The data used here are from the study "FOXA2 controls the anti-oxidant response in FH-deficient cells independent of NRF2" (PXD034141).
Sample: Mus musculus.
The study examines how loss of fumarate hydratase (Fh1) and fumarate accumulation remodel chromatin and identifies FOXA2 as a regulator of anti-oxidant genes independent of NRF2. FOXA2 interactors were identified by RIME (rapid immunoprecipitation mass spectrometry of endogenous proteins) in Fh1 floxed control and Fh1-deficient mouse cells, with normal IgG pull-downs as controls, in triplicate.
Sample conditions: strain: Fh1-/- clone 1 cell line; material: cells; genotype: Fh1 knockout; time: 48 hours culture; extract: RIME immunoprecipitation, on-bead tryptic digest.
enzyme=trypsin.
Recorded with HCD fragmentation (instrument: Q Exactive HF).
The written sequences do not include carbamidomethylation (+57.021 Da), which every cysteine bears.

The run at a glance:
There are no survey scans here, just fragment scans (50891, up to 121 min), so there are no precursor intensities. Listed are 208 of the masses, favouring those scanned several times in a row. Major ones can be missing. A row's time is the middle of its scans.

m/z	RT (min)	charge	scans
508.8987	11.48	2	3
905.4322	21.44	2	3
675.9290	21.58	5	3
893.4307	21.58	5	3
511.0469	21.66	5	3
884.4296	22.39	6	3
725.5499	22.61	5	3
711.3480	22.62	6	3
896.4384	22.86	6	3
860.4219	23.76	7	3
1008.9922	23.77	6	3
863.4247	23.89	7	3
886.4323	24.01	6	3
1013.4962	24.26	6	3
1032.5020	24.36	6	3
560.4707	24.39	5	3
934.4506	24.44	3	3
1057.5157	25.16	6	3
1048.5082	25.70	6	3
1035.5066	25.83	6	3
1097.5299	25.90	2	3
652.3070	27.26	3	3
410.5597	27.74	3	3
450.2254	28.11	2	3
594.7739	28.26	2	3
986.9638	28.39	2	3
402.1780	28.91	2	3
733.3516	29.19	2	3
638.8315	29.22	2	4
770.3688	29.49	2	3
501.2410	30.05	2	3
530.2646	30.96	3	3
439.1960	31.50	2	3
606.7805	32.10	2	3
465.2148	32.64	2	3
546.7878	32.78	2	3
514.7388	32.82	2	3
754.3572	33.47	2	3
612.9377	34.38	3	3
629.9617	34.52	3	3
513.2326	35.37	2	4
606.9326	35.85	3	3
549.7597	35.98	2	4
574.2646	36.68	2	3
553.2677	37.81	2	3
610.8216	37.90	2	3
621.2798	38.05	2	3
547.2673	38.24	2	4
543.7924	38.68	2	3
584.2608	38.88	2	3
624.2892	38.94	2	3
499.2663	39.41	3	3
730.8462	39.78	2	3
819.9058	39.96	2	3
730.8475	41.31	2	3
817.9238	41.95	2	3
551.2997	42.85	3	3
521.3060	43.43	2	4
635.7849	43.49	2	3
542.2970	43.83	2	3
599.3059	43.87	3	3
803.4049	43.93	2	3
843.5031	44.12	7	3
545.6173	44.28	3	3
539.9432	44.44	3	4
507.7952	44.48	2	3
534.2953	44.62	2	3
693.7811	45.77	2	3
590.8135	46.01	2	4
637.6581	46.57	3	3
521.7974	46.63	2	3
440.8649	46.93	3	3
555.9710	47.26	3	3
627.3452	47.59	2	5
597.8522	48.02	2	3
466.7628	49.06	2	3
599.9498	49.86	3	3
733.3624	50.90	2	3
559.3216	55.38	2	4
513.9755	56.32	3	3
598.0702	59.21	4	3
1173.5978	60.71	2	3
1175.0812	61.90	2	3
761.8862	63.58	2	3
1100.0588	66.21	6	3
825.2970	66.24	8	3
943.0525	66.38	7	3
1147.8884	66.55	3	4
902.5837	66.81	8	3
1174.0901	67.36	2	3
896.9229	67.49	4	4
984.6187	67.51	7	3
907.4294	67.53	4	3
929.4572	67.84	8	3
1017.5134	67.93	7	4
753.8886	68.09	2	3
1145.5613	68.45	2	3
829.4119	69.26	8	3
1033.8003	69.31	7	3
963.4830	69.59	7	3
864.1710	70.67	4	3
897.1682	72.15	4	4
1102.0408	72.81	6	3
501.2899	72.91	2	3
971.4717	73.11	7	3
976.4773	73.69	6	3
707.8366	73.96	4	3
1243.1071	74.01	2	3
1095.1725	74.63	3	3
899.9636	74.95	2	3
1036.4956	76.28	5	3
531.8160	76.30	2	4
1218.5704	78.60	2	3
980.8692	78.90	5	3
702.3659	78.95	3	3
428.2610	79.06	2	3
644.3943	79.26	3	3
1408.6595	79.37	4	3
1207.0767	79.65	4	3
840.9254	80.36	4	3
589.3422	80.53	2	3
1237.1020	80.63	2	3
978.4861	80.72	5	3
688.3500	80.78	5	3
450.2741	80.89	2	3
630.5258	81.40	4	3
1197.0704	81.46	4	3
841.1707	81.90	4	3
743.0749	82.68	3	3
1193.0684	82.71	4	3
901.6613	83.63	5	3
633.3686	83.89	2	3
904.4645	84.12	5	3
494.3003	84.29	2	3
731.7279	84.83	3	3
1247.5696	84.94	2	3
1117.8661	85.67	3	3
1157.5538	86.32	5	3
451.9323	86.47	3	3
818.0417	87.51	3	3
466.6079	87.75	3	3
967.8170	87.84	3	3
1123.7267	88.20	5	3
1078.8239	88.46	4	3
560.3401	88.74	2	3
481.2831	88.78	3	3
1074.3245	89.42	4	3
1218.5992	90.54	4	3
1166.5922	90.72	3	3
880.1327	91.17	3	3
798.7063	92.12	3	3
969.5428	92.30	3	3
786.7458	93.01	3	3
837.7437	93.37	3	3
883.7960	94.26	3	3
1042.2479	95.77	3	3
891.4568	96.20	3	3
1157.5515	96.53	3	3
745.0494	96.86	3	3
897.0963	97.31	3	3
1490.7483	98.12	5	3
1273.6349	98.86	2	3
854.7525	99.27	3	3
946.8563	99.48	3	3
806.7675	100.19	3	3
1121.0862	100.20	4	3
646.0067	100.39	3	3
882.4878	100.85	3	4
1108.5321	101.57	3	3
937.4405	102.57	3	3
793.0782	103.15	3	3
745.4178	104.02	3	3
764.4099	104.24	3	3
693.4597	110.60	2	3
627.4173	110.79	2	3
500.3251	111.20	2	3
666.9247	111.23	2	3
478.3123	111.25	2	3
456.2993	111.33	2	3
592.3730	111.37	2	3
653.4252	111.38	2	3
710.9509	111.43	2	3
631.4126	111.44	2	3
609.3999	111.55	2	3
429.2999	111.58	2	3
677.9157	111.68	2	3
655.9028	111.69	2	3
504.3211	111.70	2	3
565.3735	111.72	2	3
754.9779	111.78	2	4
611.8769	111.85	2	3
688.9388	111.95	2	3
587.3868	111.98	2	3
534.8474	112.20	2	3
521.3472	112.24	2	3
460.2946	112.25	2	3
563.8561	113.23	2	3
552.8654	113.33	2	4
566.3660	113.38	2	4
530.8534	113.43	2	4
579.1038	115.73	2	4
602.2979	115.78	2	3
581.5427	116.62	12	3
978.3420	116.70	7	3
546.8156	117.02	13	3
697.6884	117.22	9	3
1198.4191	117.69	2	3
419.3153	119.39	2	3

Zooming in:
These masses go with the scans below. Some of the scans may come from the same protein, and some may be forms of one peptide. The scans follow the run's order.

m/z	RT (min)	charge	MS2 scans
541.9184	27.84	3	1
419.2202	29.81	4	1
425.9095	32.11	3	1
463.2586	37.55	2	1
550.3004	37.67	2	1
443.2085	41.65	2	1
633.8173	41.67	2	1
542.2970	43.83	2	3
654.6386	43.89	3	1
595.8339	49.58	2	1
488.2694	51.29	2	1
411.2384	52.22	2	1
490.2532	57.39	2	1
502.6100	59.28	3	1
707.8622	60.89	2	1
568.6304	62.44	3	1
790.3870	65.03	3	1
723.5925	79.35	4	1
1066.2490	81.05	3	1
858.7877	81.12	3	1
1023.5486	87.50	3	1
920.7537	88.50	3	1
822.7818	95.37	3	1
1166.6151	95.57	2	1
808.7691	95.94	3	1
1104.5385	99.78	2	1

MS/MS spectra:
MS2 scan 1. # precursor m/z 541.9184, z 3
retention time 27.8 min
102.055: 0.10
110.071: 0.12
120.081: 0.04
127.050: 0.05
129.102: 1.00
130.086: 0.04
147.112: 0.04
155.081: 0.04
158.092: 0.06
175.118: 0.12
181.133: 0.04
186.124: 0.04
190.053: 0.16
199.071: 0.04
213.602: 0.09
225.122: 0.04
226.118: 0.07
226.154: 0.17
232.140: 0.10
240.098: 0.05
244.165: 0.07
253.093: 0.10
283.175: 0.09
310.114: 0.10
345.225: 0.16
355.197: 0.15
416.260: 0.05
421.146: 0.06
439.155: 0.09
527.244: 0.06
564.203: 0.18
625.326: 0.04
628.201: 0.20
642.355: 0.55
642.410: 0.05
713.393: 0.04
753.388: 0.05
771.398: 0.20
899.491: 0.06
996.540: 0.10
Fragment ions:
m/z 175.118: y1 +R
m/z 416.260: y3 +QL
m/z 642.355: y5 +PE
m/z 771.398: y6 +E
m/z 899.491: y7 +K
m/z 996.540: y8 +P
m/z 190.053: b1 +[+42.0106]-M[+15.9949]
m/z 628.201: b5
m/z 158.092: y1-NH3
m/z 625.326: y5-NH3
m/z 753.388: y6-H2O
m/z 564.203: b5-CH4SO
m/z 310.114: internal GHD
m/z 355.197: internal PKE
m/z 439.155: internal EGHD
m/z 102.055: imm(E)
m/z 110.071: imm(H)
Suggested sequence: [+42.0106]-M[+15.9949]EGHDPKEPEQLR
Confidence in the match: 0.99
Other contenders: -
Protein: a variant or close relative of Heterogeneous nuclear ribonucleoprotein A3 (Hnrnpa3, Q8BG05)

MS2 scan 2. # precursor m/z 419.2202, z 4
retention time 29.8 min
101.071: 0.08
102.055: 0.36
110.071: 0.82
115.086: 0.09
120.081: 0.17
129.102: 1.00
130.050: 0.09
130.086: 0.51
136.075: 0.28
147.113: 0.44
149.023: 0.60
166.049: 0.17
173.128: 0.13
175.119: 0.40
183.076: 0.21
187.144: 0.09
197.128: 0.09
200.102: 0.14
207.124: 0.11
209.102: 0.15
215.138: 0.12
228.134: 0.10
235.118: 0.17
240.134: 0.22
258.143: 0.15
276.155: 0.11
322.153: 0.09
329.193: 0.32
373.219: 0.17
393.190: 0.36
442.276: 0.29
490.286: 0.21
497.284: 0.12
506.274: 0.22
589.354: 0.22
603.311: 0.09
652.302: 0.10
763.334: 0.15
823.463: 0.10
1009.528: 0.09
Fragment ions:
m/z 147.113: y1 +K
m/z 276.155: y2 +E
m/z 490.286: y4 +TL
m/z 589.354: y5 +V
m/z 823.463: y7 +PH
m/z 1009.528: y9 +GE
m/z 200.102: b2 +AQ
m/z 129.102: y1-H2O
m/z 130.086: y1-NH3
m/z 258.143: y2-H2O
m/z 183.076: b2-NH3
m/z 101.071: imm(Q)
m/z 102.055: imm(E)
m/z 110.071: imm(H)
Suggested sequence: AQGSLAHGEPHVTLEK
Confidence in the match: 0.90
Other contenders: -
Protein: URB2 ribosome biogenesis 2 homolog (S. cerevisiae) (Urb2, E9Q7L1)

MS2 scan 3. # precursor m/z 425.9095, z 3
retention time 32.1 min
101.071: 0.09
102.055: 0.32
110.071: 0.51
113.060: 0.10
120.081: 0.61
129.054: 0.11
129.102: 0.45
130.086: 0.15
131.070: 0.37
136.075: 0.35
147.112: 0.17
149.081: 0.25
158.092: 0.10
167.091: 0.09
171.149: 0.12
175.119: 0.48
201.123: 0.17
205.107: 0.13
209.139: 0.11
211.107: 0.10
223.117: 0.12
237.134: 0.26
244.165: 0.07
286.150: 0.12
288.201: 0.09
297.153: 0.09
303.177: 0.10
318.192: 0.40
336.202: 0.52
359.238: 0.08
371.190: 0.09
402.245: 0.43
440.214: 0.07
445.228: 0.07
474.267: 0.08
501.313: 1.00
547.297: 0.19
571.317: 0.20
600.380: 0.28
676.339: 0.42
Fragment ions:
m/z 175.119: y1 +R
m/z 303.177: y2 +Q
m/z 402.245: y3 +V
m/z 501.313: y4 +V
m/z 600.380: y5 +V
m/z 237.134: b2 +HV
m/z 336.202: b3 +V
m/z 547.297: b5 +PN
m/z 676.339: b6 +E
m/z 158.092: y1-NH3
m/z 286.150: y2-NH3
m/z 318.192: b3-H2O
m/z 209.139: a2
m/z 440.214: internal VPNE
m/z 101.071: imm(Q)
m/z 102.055: imm(E)
m/z 110.071: imm(H)
Suggested sequence: HVVPNEVVVQR
Confidence in the match: 0.99
Other contenders: -
Protein: Gelsolin (Gsn, P13020)

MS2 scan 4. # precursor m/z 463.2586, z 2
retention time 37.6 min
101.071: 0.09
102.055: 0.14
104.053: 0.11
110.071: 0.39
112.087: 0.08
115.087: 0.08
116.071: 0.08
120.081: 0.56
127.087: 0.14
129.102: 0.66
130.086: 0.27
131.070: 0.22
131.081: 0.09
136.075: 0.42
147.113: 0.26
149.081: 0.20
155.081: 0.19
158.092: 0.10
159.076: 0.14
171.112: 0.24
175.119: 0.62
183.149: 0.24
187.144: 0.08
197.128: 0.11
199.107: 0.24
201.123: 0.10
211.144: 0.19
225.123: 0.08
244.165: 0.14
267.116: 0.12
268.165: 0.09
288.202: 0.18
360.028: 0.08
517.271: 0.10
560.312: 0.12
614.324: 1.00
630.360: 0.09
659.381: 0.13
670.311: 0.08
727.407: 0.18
Fragment ions:
m/z 175.119: y1 +R
m/z 517.271: y4 +NID
m/z 614.324: y5 +P
m/z 727.407: y6 +L
m/z 199.107: b2 +TP
m/z 158.092: y1-NH3
m/z 171.112: a2
m/z 112.087: imm(R-NH3)
Suggested sequence: TPLPNIDR
Confidence in the match: 0.99
Other contenders: -
Protein: RNA-binding protein NOB1 (Nob1, Q8BW10)

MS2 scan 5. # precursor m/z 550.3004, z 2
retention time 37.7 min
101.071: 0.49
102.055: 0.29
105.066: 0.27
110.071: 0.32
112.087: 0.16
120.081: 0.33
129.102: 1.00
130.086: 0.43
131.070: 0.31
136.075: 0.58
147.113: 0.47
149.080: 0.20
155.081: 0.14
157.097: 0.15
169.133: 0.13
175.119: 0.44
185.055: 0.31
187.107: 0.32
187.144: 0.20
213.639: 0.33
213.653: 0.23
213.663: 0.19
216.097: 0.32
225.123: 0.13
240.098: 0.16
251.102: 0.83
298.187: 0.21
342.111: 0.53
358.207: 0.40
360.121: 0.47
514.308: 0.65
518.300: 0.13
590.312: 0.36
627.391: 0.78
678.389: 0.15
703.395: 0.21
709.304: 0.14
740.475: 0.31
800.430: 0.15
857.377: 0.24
Fragment ions:
m/z 147.113: y1 +K
m/z 358.207: y4 +PGG
m/z 514.308: y5 +R
m/z 627.391: y6 +L
m/z 740.475: y7 +L
m/z 360.121: b3 +[-17.0265]-QTM[+15.9949]
m/z 129.102: y1-H2O
m/z 130.086: y1-NH3
m/z 187.107: y2-NH3
m/z 342.111: b3-H2O
m/z 678.389: b6-CH4SO
m/z 518.300: precursor-CH4SO^2
m/z 101.071: imm(Q)
m/z 112.087: imm(R-NH3)
Suggested sequence: [-17.0265]-QTM[+15.9949]LLRPGGK
Confidence in the match: 0.99
Other contenders: -
Protein: CCAAT/enhancer-binding protein zeta (Cebpz, P53569)

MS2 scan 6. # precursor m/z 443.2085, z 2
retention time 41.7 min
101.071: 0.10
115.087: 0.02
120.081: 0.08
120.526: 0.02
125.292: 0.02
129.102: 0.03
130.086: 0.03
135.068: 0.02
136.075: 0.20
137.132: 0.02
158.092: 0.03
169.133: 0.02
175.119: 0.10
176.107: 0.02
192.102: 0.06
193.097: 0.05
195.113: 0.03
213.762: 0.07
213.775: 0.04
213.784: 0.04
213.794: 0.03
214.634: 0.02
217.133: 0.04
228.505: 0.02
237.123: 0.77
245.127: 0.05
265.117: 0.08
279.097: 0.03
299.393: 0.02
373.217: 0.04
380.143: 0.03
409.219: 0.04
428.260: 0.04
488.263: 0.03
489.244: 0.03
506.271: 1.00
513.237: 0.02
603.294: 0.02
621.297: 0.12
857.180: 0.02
Fragment ions:
m/z 175.119: y1 +R
m/z 409.219: y3 +FS
m/z 506.271: y4 +P
m/z 621.297: y5 +D
m/z 265.117: b2 +TY
m/z 380.143: b3 +D
m/z 158.092: y1-NH3
m/z 245.127: y2-NH3
m/z 488.263: y4-H2O
m/z 489.244: y4-NH3
m/z 237.123: a2
m/z 279.097: internal YD
m/z 120.081: imm(F)
m/z 136.075: imm(Y)
Suggested sequence: TYDPFSR
Confidence in the match: 0.98
Other contenders: -
Protein: CCAAT/enhancer-binding protein zeta (Cebpz, P53569)

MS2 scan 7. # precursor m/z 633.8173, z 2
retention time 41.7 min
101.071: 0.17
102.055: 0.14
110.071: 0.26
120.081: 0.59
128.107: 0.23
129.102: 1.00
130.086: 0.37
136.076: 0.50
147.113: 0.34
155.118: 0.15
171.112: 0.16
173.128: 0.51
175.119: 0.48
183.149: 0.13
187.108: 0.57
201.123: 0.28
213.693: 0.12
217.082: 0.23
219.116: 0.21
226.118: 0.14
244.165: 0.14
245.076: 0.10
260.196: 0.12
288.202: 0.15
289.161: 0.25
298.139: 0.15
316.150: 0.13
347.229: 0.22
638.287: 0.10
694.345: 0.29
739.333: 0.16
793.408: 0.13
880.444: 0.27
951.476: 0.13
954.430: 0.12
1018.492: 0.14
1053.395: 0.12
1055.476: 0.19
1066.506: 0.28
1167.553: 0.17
Fragment ions:
m/z 147.113: y1 +K
m/z 260.196: y2 +L
m/z 347.229: y3 +S
m/z 694.345: y6 +SME
m/z 793.408: y7 +V
m/z 880.444: y8 +S
m/z 951.476: y9 +A
m/z 1066.506: y10 +D
m/z 1167.553: y11 +T
m/z 201.123: b2 +VT
m/z 316.150: b3 +D
m/z 129.102: y1-H2O
m/z 130.086: y1-NH3
m/z 298.139: b3-H2O
m/z 173.128: a2
m/z 102.055: imm(E)
Suggested sequence: VTDASVSMESLK
Confidence in the match: 0.99
Other contenders: -
Protein: Protein hinderin (Kiaa1328, Q6NZK5)

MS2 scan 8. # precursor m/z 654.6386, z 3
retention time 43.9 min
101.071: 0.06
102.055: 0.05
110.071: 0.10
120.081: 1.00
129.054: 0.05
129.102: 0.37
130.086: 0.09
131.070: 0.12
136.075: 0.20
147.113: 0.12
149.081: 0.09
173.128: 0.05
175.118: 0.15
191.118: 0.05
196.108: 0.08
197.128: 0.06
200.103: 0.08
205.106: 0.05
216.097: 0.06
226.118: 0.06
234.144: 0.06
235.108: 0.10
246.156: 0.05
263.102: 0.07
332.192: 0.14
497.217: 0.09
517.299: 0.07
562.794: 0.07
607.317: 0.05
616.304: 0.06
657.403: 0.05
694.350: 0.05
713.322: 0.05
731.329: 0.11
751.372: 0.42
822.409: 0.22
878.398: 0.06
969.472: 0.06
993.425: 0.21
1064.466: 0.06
Fragment ions:
m/z 147.113: y1 +K
m/z 332.192: y3 +GQ
m/z 607.317: y5 +FQ
m/z 694.350: y6 +S
m/z 751.372: y7 +G
m/z 822.409: y8 +A
m/z 969.472: y9 +F
m/z 616.304: b5
m/z 731.329: b6 +D
m/z 878.398: b7 +F
m/z 993.425: b8 +D
m/z 497.217: b8^2
m/z 129.102: y1-H2O
m/z 130.086: y1-NH3
m/z 713.322: b6-H2O
m/z 216.097: internal AGS
m/z 235.108: internal SF
m/z 263.102: internal DF
m/z 101.071: imm(Q)
m/z 102.055: imm(E)
m/z 120.081: imm(F)
Suggested sequence: RKSEDDFDFAGSFQGQK
Confidence in the match: 0.99
Other contenders: -
Protein: CCAAT/enhancer-binding protein zeta (Cebpz, P53569)

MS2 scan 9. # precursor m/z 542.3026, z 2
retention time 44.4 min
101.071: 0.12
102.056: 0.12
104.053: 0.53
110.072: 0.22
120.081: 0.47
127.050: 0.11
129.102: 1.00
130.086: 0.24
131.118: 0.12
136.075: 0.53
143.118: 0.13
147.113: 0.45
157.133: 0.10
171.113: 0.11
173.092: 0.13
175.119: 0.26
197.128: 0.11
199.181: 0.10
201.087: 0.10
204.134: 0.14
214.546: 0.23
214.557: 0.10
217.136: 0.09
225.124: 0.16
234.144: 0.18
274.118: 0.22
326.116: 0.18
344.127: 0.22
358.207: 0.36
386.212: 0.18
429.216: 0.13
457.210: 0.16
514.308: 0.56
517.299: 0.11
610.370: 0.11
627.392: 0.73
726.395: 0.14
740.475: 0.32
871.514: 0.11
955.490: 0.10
Relative to scan 5, this peptide measures about 16.00 Da lighter. Recurring here: that scan's y1, y4, y5, y6 and y7. Shifted by that mass: scan 5's b3 to 344.127.
Fragment ions:
m/z 147.113: y1 +K
m/z 204.134: y2 +G
m/z 358.207: y4 +PG
m/z 514.308: y5 +R
m/z 627.392: y6 +L
m/z 740.475: y7 +L
m/z 871.514: y8 +M
m/z 344.127: b3 +[-17.0265]-QTM
m/z 457.210: b4 +L
m/z 726.395: b6 +LR
m/z 129.102: y1-H2O
m/z 130.086: y1-NH3
m/z 610.370: y6-NH3
m/z 326.116: b3-H2O
m/z 429.216: a4
m/z 101.071: imm(Q)
m/z 104.053: imm(M)
Suggested sequence: [-17.0265]-QTMLLRPGGK
Confidence in the match: 0.99
Other contenders: -
Protein: CCAAT/enhancer-binding protein zeta (Cebpz, P53569)

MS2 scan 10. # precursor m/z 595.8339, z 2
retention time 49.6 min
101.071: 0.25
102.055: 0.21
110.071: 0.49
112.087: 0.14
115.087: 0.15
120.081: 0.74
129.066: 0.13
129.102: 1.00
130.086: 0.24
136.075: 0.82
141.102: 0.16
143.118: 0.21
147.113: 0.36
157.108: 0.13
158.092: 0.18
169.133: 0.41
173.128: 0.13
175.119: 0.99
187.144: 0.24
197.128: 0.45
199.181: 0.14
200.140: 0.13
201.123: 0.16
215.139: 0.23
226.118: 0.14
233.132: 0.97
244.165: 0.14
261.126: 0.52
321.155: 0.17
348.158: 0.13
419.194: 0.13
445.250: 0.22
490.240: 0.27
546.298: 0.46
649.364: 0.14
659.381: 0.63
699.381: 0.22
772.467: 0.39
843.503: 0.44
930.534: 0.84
Fragment ions:
m/z 175.119: y1 +R
m/z 445.250: y4 +GVN
m/z 546.298: y5 +T
m/z 659.381: y6 +L
m/z 772.467: y7 +I
m/z 843.503: y8 +A
m/z 930.534: y9 +S
m/z 261.126: b2 +M[+15.9949]L
m/z 348.158: b3 +S
m/z 419.194: b4 +A
m/z 157.108: y1-H2O
m/z 158.092: y1-NH3
m/z 197.128: b2-CH4SO
m/z 233.132: a2
m/z 173.128: internal LS-CO
m/z 187.144: internal LT-CO
m/z 201.123: internal LS
m/z 215.139: internal LT
m/z 112.087: imm(R-NH3)
Suggested sequence: M[+15.9949]LSAILTGVNR
Confidence in the match: 0.99
Other contenders: -
Protein: CCAAT/enhancer-binding protein zeta (Cebpz, P53569)

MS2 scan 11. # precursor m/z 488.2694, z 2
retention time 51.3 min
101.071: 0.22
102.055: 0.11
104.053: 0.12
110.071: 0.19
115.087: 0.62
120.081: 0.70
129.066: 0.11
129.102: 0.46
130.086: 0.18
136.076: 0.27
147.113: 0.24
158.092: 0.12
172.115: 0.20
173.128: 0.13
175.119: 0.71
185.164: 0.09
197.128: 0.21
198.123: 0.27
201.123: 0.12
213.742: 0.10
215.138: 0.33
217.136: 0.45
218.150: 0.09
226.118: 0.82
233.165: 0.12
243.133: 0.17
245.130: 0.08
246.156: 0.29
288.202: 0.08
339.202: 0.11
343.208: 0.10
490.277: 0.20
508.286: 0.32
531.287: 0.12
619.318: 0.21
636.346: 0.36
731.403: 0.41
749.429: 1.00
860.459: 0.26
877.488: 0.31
Fragment ions:
m/z 175.119: y1 +R
m/z 246.156: y2 +A
m/z 531.287: y5 +LGD
m/z 731.403: y7 +SI
m/z 245.130: b2 +MI
m/z 158.092: y1-NH3
m/z 217.136: a2
m/z 104.053: imm(M)
Suggested sequence: MISILGDAR
Confidence in the match: 0.98
Other contenders: -
Protein: Leucine-rich repeat-containing protein 49 (Lrrc49, Q91YK0)

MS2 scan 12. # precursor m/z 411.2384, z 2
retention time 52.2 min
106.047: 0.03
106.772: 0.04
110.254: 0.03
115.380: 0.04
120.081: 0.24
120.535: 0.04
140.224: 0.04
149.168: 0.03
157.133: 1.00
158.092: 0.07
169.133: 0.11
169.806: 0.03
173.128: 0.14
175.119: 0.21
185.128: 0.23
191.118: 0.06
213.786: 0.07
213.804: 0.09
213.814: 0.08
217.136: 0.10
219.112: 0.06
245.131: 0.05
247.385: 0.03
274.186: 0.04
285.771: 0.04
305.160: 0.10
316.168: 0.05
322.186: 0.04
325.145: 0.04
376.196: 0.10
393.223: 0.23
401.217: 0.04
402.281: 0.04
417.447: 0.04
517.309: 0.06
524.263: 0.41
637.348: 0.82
Fragment ions:
m/z 175.119: y1 +R
m/z 322.186: y2 +F
m/z 393.223: y3 +A
m/z 524.263: y4 +M
m/z 637.348: y5 +L
m/z 185.128: b2 +AI
m/z 158.092: y1-NH3
m/z 305.160: y2-NH3
m/z 376.196: y3-NH3
m/z 157.133: a2
m/z 191.118: internal AF-CO
m/z 217.136: internal LM-CO
m/z 219.112: internal AF
m/z 245.131: internal LM
m/z 316.168: internal LMA
m/z 120.081: imm(F)
Suggested sequence: AILMAFR
Confidence in the match: 0.99
Other contenders: -
Protein: Periodic tryptophan protein 2 homolog (Pwp2, Q8BU03)

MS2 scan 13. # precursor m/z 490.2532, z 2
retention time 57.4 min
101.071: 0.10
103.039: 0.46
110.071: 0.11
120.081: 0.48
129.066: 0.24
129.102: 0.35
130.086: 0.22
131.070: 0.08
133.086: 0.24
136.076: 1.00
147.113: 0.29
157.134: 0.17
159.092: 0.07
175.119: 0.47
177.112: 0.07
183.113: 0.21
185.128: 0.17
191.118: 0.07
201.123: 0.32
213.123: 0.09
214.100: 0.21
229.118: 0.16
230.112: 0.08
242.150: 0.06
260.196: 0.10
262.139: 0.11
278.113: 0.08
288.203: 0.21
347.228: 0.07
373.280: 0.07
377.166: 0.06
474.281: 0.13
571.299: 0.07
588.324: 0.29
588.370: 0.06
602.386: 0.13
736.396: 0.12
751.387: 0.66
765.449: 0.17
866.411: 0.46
Fragment ions:
m/z 175.119: y1 +R
m/z 288.203: y2 +L
m/z 474.281: y3 +W
m/z 588.324: y4 +N
m/z 751.387: y5 +Y
m/z 866.411: y6 +D
m/z 229.118: b2 +LD
m/z 571.299: y4-NH3
m/z 201.123: a2
m/z 278.113: internal YN
m/z 136.076: imm(Y)
m/z 159.092: imm(W)
Suggested sequence: LDYNWLR
Confidence in the match: 0.99
Other contenders: -
Protein: Protein hinderin (Kiaa1328, Q6NZK5)

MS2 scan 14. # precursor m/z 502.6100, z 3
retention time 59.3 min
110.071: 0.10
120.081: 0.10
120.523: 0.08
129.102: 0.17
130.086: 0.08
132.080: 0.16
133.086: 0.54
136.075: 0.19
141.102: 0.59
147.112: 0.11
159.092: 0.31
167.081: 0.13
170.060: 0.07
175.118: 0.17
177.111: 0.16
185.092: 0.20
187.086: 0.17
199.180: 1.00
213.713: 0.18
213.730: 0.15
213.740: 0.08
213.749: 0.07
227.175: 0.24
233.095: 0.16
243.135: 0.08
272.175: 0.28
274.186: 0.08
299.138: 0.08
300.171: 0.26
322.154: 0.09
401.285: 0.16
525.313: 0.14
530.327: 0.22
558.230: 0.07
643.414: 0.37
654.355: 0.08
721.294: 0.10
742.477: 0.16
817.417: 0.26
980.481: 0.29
Fragment ions:
m/z 147.112: y1 +K
m/z 525.313: y4 +HQL
m/z 654.355: y5 +E
m/z 817.417: y6 +Y
m/z 980.481: y7 +Y
m/z 227.175: b2 +LI
m/z 129.102: y1-H2O
m/z 130.086: y1-NH3
m/z 199.180: a2
m/z 558.230: internal YEHQ
m/z 110.071: imm(H)
m/z 136.075: imm(Y)
m/z 159.092: imm(W)
Suggested sequence: LILWYYEHQLK
Confidence in the match: 0.99
Other contenders: -
Protein: CCAAT/enhancer-binding protein zeta (Cebpz, P53569)

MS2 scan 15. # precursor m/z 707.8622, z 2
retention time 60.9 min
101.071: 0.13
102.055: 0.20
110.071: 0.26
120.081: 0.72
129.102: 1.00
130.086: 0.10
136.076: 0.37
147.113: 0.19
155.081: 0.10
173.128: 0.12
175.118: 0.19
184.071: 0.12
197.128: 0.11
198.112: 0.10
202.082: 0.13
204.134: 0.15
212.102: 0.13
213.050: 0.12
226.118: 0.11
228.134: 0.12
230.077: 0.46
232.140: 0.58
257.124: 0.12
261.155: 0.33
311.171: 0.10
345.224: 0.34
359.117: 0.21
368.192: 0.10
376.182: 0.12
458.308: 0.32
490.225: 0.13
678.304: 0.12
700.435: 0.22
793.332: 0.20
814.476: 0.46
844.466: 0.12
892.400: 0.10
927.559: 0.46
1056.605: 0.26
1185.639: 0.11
Fragment ions:
m/z 175.118: y1 +R
m/z 232.140: y2 +G
m/z 345.224: y3 +L
m/z 458.308: y4 +L
m/z 700.435: y5 +K[+114.0317]
m/z 814.476: y6 +N
m/z 927.559: y7 +L
m/z 1056.605: y8 +E
m/z 1185.639: y9 +E
m/z 230.077: b2 +ND
m/z 359.117: b3 +E
m/z 213.050: b2-NH3
m/z 202.082: a2
m/z 228.134: internal LN
m/z 102.055: imm(E)
Suggested sequence: NDEELNK[+114.0317]LLGR
Confidence in the match: 0.90
Other contenders: -
Protein: Histone H2A type 1-B (H2ac4, C0HKE1) (or a close relative)

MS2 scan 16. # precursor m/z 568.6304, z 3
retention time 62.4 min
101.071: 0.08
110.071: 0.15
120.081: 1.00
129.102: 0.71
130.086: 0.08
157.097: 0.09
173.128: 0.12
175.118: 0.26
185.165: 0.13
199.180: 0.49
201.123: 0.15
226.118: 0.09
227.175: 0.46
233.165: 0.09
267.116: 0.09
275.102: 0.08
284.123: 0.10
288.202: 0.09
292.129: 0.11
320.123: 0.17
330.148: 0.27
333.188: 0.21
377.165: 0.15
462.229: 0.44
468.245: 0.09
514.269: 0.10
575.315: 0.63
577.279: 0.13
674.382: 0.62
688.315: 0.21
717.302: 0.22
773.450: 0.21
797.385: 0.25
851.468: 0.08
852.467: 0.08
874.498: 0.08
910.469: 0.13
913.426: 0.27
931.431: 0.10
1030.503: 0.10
Fragment ions:
m/z 175.118: y1 +R
m/z 333.188: y3 +SA
m/z 462.229: y4 +E
m/z 575.315: y5 +L
m/z 674.382: y6 +V
m/z 773.450: y7 +V
m/z 874.498: y8 +T
m/z 717.302: b7
m/z 931.431: b9 +LT
m/z 1030.503: b10 +V
m/z 226.118: b2-H2O
m/z 284.123: b3-NH3
m/z 913.426: b9-H2O
Suggested sequence: DKGSVDDLTVVLESAR
Confidence in the match: 0.99
Other contenders: -
Protein: URB2 ribosome biogenesis 2 homolog (S. cerevisiae) (Urb2, E9Q7L1)

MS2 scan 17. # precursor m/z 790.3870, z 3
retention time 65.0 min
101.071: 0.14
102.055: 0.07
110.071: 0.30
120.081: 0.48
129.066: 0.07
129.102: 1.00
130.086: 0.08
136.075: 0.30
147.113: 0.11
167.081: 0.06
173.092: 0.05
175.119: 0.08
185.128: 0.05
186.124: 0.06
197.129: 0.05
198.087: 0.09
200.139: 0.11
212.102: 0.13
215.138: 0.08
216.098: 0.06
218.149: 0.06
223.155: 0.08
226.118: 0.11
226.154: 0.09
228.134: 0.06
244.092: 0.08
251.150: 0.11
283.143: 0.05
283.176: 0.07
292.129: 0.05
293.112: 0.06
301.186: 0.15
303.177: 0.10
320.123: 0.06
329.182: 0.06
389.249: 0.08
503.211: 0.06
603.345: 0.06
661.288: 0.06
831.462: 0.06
Fragment ions:
m/z 147.113: y1 +K
m/z 389.249: y4 +GGK
m/z 603.345: y6 +VD
m/z 831.462: y8 +EV
m/z 244.092: b2 +QD
m/z 129.102: y1-H2O
m/z 130.086: y1-NH3
m/z 503.211: b4-NH3
m/z 101.071: a1
m/z 216.098: a2
m/z 102.055: imm(E)
m/z 136.075: imm(Y)
Suggested sequence: QDYLMLATLDENEEVVDGGKK isolated at M+2
Confidence in the match: 0.90
Other contenders: -
Protein: CCAAT/enhancer-binding protein zeta (Cebpz, P53569)

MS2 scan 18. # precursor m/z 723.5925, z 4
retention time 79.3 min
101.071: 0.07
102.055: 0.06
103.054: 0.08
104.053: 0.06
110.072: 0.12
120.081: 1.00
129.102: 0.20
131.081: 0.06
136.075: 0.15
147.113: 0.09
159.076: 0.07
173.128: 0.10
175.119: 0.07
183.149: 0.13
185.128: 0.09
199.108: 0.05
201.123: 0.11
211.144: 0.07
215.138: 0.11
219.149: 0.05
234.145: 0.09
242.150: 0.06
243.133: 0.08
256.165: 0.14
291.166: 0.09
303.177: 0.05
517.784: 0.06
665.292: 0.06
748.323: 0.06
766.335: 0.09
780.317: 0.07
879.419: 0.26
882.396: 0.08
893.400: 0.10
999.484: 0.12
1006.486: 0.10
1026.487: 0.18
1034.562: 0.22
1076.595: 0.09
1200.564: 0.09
Fragment ions:
m/z 147.113: y1 +K
m/z 234.145: y2 +S
m/z 291.166: y3 +G
m/z 665.292: y6 +ENM
m/z 780.317: y7 +D
m/z 893.400: y8 +L
m/z 1006.486: y9 +L
m/z 1200.564: y11 +GH
m/z 882.396: y16^2
m/z 766.335: b7
m/z 879.419: b8 +L
m/z 1026.487: b9 +F
m/z 129.102: y1-H2O
m/z 199.108: b2-NH3
m/z 748.323: b7-H2O
m/z 131.081: internal SA-CO
m/z 159.076: internal SA
m/z 173.128: internal SL-CO
m/z 201.123: internal SL
m/z 102.055: imm(E)
m/z 104.053: imm(M)
m/z 110.072: imm(H)
m/z 120.081: imm(F)
Suggested sequence: KSFNDSSLFVSAEEFGHLLDENMGSK isolated at M+3
Confidence in the match: 0.90
Other contenders: -
Protein: CCAAT/enhancer-binding protein zeta (Cebpz, P53569)

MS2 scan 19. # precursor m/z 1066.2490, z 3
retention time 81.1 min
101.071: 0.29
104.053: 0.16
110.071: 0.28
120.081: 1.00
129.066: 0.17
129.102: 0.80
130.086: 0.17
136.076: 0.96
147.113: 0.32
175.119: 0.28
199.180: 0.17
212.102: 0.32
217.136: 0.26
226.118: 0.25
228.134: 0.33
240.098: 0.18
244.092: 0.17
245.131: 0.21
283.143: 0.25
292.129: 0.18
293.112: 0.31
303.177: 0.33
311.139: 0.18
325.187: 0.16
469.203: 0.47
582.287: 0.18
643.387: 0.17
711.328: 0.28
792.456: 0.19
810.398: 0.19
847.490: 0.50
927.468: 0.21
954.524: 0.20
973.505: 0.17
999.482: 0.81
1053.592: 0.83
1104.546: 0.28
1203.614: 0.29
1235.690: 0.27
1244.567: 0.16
Fragment ions:
m/z 147.113: y1 +K
m/z 847.490: y7
m/z 1235.690: y11
m/z 954.524: b9
m/z 1053.592: b10 +V
m/z 129.102: y1-H2O
m/z 130.086: y1-NH3
m/z 325.187: internal VPQ
m/z 469.203: internal PQNE
m/z 582.287: internal PQNEI
m/z 711.328: internal PQNEIE
m/z 101.071: imm(Q)
m/z 136.076: imm(Y)
Suggested sequence: KLAQEALEAVPQNEIEVVSTSLPELYVVK
Confidence in the match: 0.60
Other contenders: -
Protein: Periodic tryptophan protein 2 homolog (Pwp2, Q8BU03), if the peptide is right

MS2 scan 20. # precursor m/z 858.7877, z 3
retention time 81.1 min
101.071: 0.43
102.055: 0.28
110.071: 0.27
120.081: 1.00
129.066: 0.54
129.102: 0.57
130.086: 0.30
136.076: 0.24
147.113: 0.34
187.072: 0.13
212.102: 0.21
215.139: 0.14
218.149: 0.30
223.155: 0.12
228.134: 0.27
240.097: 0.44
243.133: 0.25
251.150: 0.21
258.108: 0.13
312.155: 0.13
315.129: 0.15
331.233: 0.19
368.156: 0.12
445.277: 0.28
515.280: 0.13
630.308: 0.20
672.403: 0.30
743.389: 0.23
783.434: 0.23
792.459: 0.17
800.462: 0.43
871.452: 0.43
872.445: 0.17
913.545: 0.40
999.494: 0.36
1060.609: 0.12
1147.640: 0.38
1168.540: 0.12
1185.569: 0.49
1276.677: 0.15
Fragment ions:
m/z 147.113: y1 +K
m/z 218.149: y2 +A
m/z 331.233: y3 +L
m/z 445.277: y4 +N
m/z 672.403: y6 +NL
m/z 800.462: y7 +Q
m/z 913.545: y8 +I
m/z 1060.609: y9 +F
m/z 1147.640: y10 +S
m/z 1276.677: y11 +E
m/z 515.280: b5
m/z 630.308: b6 +D
m/z 743.389: b7 +L
m/z 871.452: b8 +Q
m/z 999.494: b9 +Q
m/z 1185.569: b11 +GE
m/z 129.102: y1-H2O
m/z 130.086: y1-NH3
m/z 783.434: y7-NH3
m/z 1168.540: b11-NH3
m/z 187.072: internal GE
m/z 215.139: internal TI
m/z 228.134: internal NL
m/z 243.133: internal EL
m/z 315.129: internal QGE
m/z 101.071: imm(Q)
m/z 102.055: imm(E)
m/z 120.081: imm(F)
Suggested sequence: KGTIDDLQQGELESFIQNLNLAK
Confidence in the match: 0.99
Other contenders: -
Protein: CCAAT/enhancer-binding protein zeta (Cebpz, P53569)

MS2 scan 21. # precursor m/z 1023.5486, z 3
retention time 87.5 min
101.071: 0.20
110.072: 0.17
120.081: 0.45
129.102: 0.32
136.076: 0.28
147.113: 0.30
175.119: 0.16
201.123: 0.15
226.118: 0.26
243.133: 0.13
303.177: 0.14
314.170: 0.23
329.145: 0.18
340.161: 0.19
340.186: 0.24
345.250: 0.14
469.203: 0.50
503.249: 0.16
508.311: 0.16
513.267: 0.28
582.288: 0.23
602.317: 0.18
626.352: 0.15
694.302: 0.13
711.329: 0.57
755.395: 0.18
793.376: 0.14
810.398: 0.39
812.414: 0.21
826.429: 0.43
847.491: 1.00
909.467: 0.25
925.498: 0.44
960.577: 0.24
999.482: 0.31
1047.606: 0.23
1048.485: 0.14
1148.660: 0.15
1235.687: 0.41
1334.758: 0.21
Fragment ions:
m/z 147.113: y1 +K
m/z 345.250: y3 +VV
m/z 508.311: y4 +Y
m/z 847.491: y7 +PEL
m/z 960.577: y8 +L
m/z 1047.606: y9 +S
m/z 1148.660: y10 +T
m/z 1235.687: y11 +S
m/z 1334.758: y12 +V
m/z 513.267: b5
m/z 626.352: b6 +L
m/z 755.395: b7 +E
m/z 826.429: b8 +A
m/z 925.498: b9 +V
m/z 129.102: y1-H2O
m/z 201.123: internal SL
m/z 226.118: internal PQ
m/z 243.133: internal LE
m/z 314.170: internal EAL
m/z 329.145: internal AQE
m/z 340.161: internal PQN
m/z 340.186: internal LPE
m/z 469.203: internal PQNE
m/z 503.249: internal PELY
m/z 582.288: internal PQNEI
m/z 602.317: internal PELYV
m/z 711.329: internal PQNEIE
m/z 101.071: imm(Q)
m/z 136.076: imm(Y)
Suggested sequence: LAQEALEAVPQNEIEVVSTSLPELYVVK
Confidence in the match: 0.99
Other contenders: -
Protein: Periodic tryptophan protein 2 homolog (Pwp2, Q8BU03)

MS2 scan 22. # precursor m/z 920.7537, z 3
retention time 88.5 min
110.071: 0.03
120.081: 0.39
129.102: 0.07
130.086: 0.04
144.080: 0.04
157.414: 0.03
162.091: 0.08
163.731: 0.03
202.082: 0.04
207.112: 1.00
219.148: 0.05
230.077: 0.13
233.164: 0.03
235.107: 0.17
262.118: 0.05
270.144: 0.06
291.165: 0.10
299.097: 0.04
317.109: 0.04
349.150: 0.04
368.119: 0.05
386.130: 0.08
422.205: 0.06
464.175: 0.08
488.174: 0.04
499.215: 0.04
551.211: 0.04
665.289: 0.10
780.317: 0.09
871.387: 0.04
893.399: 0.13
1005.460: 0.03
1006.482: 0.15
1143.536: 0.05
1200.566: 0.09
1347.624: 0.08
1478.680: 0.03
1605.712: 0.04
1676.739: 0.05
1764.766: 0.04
Fragment ions:
m/z 291.165: y3 +GSK
m/z 422.205: y4 +M
m/z 665.289: y6 +EN
m/z 780.317: y7 +D
m/z 893.399: y8 +L
m/z 1006.482: y9 +L
m/z 1143.536: y10 +H
m/z 1200.566: y11 +G
m/z 1347.624: y12 +F
m/z 1605.712: y14 +EE
m/z 1676.739: y15 +A
m/z 1005.460: y18^2 +FVS
m/z 235.107: b2 +SF
m/z 349.150: b3 +N
m/z 464.175: b4 +D
m/z 551.211: b5 +S
m/z 129.102: y1-H2O
m/z 130.086: y1-NH3
m/z 207.112: a2
m/z 202.082: internal ND-CO
m/z 230.077: internal ND
m/z 262.118: internal FN
m/z 299.097: internal NDS-H2O
m/z 317.109: internal NDS
m/z 110.071: imm(H)
m/z 120.081: imm(F)
Suggested sequence: SFNDSSLFVSAEEFGHLLDENMGSK
Confidence in the match: 0.99
Other contenders: -
Protein: CCAAT/enhancer-binding protein zeta (Cebpz, P53569)

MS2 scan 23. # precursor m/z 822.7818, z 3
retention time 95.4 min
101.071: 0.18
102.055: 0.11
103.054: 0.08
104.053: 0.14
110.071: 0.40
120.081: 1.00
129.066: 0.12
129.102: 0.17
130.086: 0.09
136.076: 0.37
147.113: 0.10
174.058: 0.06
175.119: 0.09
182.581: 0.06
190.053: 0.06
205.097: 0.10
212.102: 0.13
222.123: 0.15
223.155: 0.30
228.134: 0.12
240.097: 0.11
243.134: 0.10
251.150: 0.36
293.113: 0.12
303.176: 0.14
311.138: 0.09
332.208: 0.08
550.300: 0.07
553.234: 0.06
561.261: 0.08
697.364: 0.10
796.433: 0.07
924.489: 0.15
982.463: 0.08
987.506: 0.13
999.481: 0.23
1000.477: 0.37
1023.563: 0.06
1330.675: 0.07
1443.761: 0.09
Fragment ions:
m/z 147.113: y1 +K
m/z 987.506: y9
m/z 1330.675: y12 +ETL
m/z 1443.761: y13 +L
m/z 251.150: b2 +HL
m/z 550.300: b5 +VAE
m/z 697.364: b6 +F
m/z 796.433: b7 +V
m/z 924.489: b8 +Q
m/z 1023.563: b9 +V
m/z 129.102: y1-H2O
m/z 130.086: y1-NH3
m/z 332.208: b3-H2O
m/z 223.155: a2
m/z 228.134: internal VQ
m/z 243.134: internal LE
m/z 101.071: imm(Q)
m/z 102.055: imm(E)
m/z 110.071: imm(H)
m/z 120.081: imm(F)
Suggested sequence: HLVAEFVQVLETLSHDSLVTTK
Confidence in the match: 0.90
Other contenders: -
Protein: CCAAT/enhancer-binding protein zeta (Cebpz, P53569)

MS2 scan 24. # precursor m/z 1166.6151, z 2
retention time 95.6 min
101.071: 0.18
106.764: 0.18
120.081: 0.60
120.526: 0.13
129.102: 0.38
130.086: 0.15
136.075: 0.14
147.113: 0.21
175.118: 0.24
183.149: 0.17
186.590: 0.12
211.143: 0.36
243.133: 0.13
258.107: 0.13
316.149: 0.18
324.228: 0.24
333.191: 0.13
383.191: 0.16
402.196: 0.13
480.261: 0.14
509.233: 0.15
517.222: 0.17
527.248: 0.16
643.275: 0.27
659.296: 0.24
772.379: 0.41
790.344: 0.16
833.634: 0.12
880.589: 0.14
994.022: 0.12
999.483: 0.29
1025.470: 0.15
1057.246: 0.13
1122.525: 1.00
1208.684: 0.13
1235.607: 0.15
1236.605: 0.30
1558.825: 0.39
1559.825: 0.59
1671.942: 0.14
Fragment ions:
m/z 147.113: y1 +K
m/z 333.191: y2 +W
m/z 480.261: y3 +F
m/z 1025.470: y8
m/z 1122.525: y9 +P
m/z 1235.607: y10 +L
m/z 1558.825: y13 +PLL
m/z 659.296: b7
m/z 772.379: b8 +L
m/z 1208.684: b12
m/z 129.102: y1-H2O
m/z 130.086: y1-NH3
m/z 527.248: b6-H2O
m/z 183.149: internal LP-CO
m/z 211.143: internal LP
m/z 316.149: internal LDS
m/z 324.228: internal LPL
m/z 383.191: internal PGVE
m/z 402.196: internal SSNL
m/z 643.275: internal PGVEME
m/z 120.081: imm(F)
m/z 1236.605: y10 isotope
m/z 1559.825: y13 isotope
Suggested sequence: AALDSSNLPLLLPGVEMEFWK isolated at M+2
Confidence in the match: 0.90
Other contenders: -
Protein: URB2 ribosome biogenesis 2 homolog (S. cerevisiae) (Urb2, E9Q7L1)

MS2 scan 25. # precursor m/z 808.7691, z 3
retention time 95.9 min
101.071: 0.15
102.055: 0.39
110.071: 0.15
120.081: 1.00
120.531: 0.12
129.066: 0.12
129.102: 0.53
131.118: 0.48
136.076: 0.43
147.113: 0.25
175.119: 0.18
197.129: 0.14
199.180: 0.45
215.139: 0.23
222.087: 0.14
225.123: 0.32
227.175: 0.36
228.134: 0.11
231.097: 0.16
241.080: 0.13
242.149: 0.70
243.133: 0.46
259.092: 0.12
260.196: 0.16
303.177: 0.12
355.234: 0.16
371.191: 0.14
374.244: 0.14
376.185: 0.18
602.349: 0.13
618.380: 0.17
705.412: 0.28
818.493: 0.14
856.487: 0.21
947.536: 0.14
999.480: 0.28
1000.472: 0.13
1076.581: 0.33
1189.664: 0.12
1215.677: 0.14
Fragment ions:
m/z 147.113: y1 +K
m/z 260.196: y2 +L
m/z 618.380: y6
m/z 705.412: y7 +S
m/z 818.493: y8 +I
m/z 947.536: y9 +E
m/z 1076.581: y10 +E
m/z 1189.664: y11 +I
m/z 227.175: b2 +LI
m/z 374.244: b3 +F
m/z 602.349: b5 +LD
m/z 129.102: y1-H2O
m/z 199.180: a2
m/z 197.129: internal TL-H2O
m/z 215.139: internal TL
m/z 225.123: internal IE-H2O
m/z 231.097: internal EE-CO
m/z 241.080: internal EE-H2O
m/z 242.149: internal QI
m/z 243.133: internal IE
m/z 259.092: internal EE
m/z 371.191: internal QIE
m/z 376.185: internal FLD
m/z 101.071: imm(Q)
m/z 102.055: imm(E)
m/z 120.081: imm(F)
m/z 136.076: imm(Y)
Suggested sequence: LIFLDLYDNQIEEISGLSTLK
Confidence in the match: 0.99
Other contenders: -
Protein: Leucine-rich repeat-containing protein 49 (Lrrc49, Q91YK0)

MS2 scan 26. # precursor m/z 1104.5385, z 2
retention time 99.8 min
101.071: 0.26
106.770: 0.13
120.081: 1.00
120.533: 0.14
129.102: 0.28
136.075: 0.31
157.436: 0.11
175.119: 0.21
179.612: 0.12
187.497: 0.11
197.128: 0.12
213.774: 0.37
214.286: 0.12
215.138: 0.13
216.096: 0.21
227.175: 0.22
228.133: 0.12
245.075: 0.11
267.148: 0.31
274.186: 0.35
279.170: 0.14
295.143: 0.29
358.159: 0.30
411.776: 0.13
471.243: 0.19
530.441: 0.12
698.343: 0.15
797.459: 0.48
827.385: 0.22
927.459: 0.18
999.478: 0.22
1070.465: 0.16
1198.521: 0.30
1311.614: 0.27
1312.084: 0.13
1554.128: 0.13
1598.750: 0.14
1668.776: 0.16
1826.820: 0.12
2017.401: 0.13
Fragment ions:
m/z 279.170: y2 +FI
m/z 698.343: b6
m/z 827.385: b7 +E
m/z 1070.465: b9 +EN
m/z 1198.521: b10 +Q
m/z 1311.614: b11 +I
m/z 1668.776: b14 +LED
m/z 358.159: internal EDL
m/z 471.243: internal ILED
m/z 101.071: imm(Q)
m/z 120.081: imm(F)
Suggested sequence: RSPEDLEENQILEDIFFI isolated at M+1
Confidence in the match: 0.90
Other contenders: -
Protein: Protein hinderin (Kiaa1328, Q6NZK5)

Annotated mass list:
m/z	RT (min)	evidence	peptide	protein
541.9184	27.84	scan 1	[+42.0106]-M[+15.9949]EGHDPKEPEQLR	a variant or close relative of Hnrnpa3
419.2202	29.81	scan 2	AQGSLAHGEPHVTLEK	Urb2
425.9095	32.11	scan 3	HVVPNEVVVQR	Gsn
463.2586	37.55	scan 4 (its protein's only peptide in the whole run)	TPLPNIDR	Nob1 (rests on one peptide)
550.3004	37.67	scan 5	[-17.0265]-QTM[+15.9949]LLRPGGK	Cebpz
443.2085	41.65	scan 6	TYDPFSR	Cebpz
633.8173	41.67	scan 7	VTDASVSMESLK	Kiaa1328
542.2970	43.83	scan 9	[-17.0265]-QTMLLRPGGK	Cebpz
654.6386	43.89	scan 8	RKSEDDFDFAGSFQGQK	Cebpz
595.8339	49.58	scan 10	M[+15.9949]LSAILTGVNR	Cebpz
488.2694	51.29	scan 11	MISILGDAR	Lrrc49
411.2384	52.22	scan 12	AILMAFR	Pwp2
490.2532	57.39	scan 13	LDYNWLR	Kiaa1328
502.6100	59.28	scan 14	LILWYYEHQLK	Cebpz
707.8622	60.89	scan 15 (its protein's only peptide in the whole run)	NDEELNK[+114.0317]LLGR	H2ac4 (or a close relative) (rests on one peptide)
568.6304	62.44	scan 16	DKGSVDDLTVVLESAR	Urb2
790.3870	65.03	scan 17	QDYLMLATLDENEEVVDGGKK isolated at M+2	Cebpz
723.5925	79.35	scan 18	KSFNDSSLFVSAEEFGHLLDENMGSK isolated at M+3	Cebpz
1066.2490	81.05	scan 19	KLAQEALEAVPQNEIEVVSTSLPELYVVK (uncertain)	Pwp2, if the peptide is right
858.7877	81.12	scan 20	KGTIDDLQQGELESFIQNLNLAK	Cebpz
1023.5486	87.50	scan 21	LAQEALEAVPQNEIEVVSTSLPELYVVK	Pwp2
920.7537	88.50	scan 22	SFNDSSLFVSAEEFGHLLDENMGSK	Cebpz
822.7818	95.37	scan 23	HLVAEFVQVLETLSHDSLVTTK	Cebpz
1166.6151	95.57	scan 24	AALDSSNLPLLLPGVEMEFWK isolated at M+2	Urb2
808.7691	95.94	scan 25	LIFLDLYDNQIEEISGLSTLK	Lrrc49
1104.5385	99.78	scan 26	RSPEDLEENQILEDIFFI isolated at M+1	Kiaa1328

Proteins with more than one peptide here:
- Scans 2, 16 and 24: 3 peptides of URB2 ribosome biogenesis 2 homolog (S. cerevisiae) (Urb2, E9Q7L1). These scans cover residues 637-657, 775-790 and 1411-1426 of its 1524 residues.
- Scans 5, 6, 8, 9, 10, 14, 17, 18, 20, 22 and 23: 10 peptides of CCAAT/enhancer-binding protein zeta (Cebpz, P53569). These scans cover residues 53-95, 173-182, 330-362, 482-492, 696-702, 947-963 and 967-992 of its 1052 residues.
- Scans 7, 13 and 26: 3 peptides of Protein hinderin (Kiaa1328, Q6NZK5). These scans cover residues 58-69, 411-417 and 595-612 of its 612 residues.
- Scans 11 and 25: 2 peptides of Leucine-rich repeat-containing protein 49 (Lrrc49, Q91YK0). These scans cover residues 136-156 and 560-568 of its 686 residues.
- Scans 12 and 21: 2 peptides of Periodic tryptophan protein 2 homolog (Pwp2, Q8BU03). These scans cover residues 762-768 and 774-801 of its 919 residues. Scan 19 may belong here too.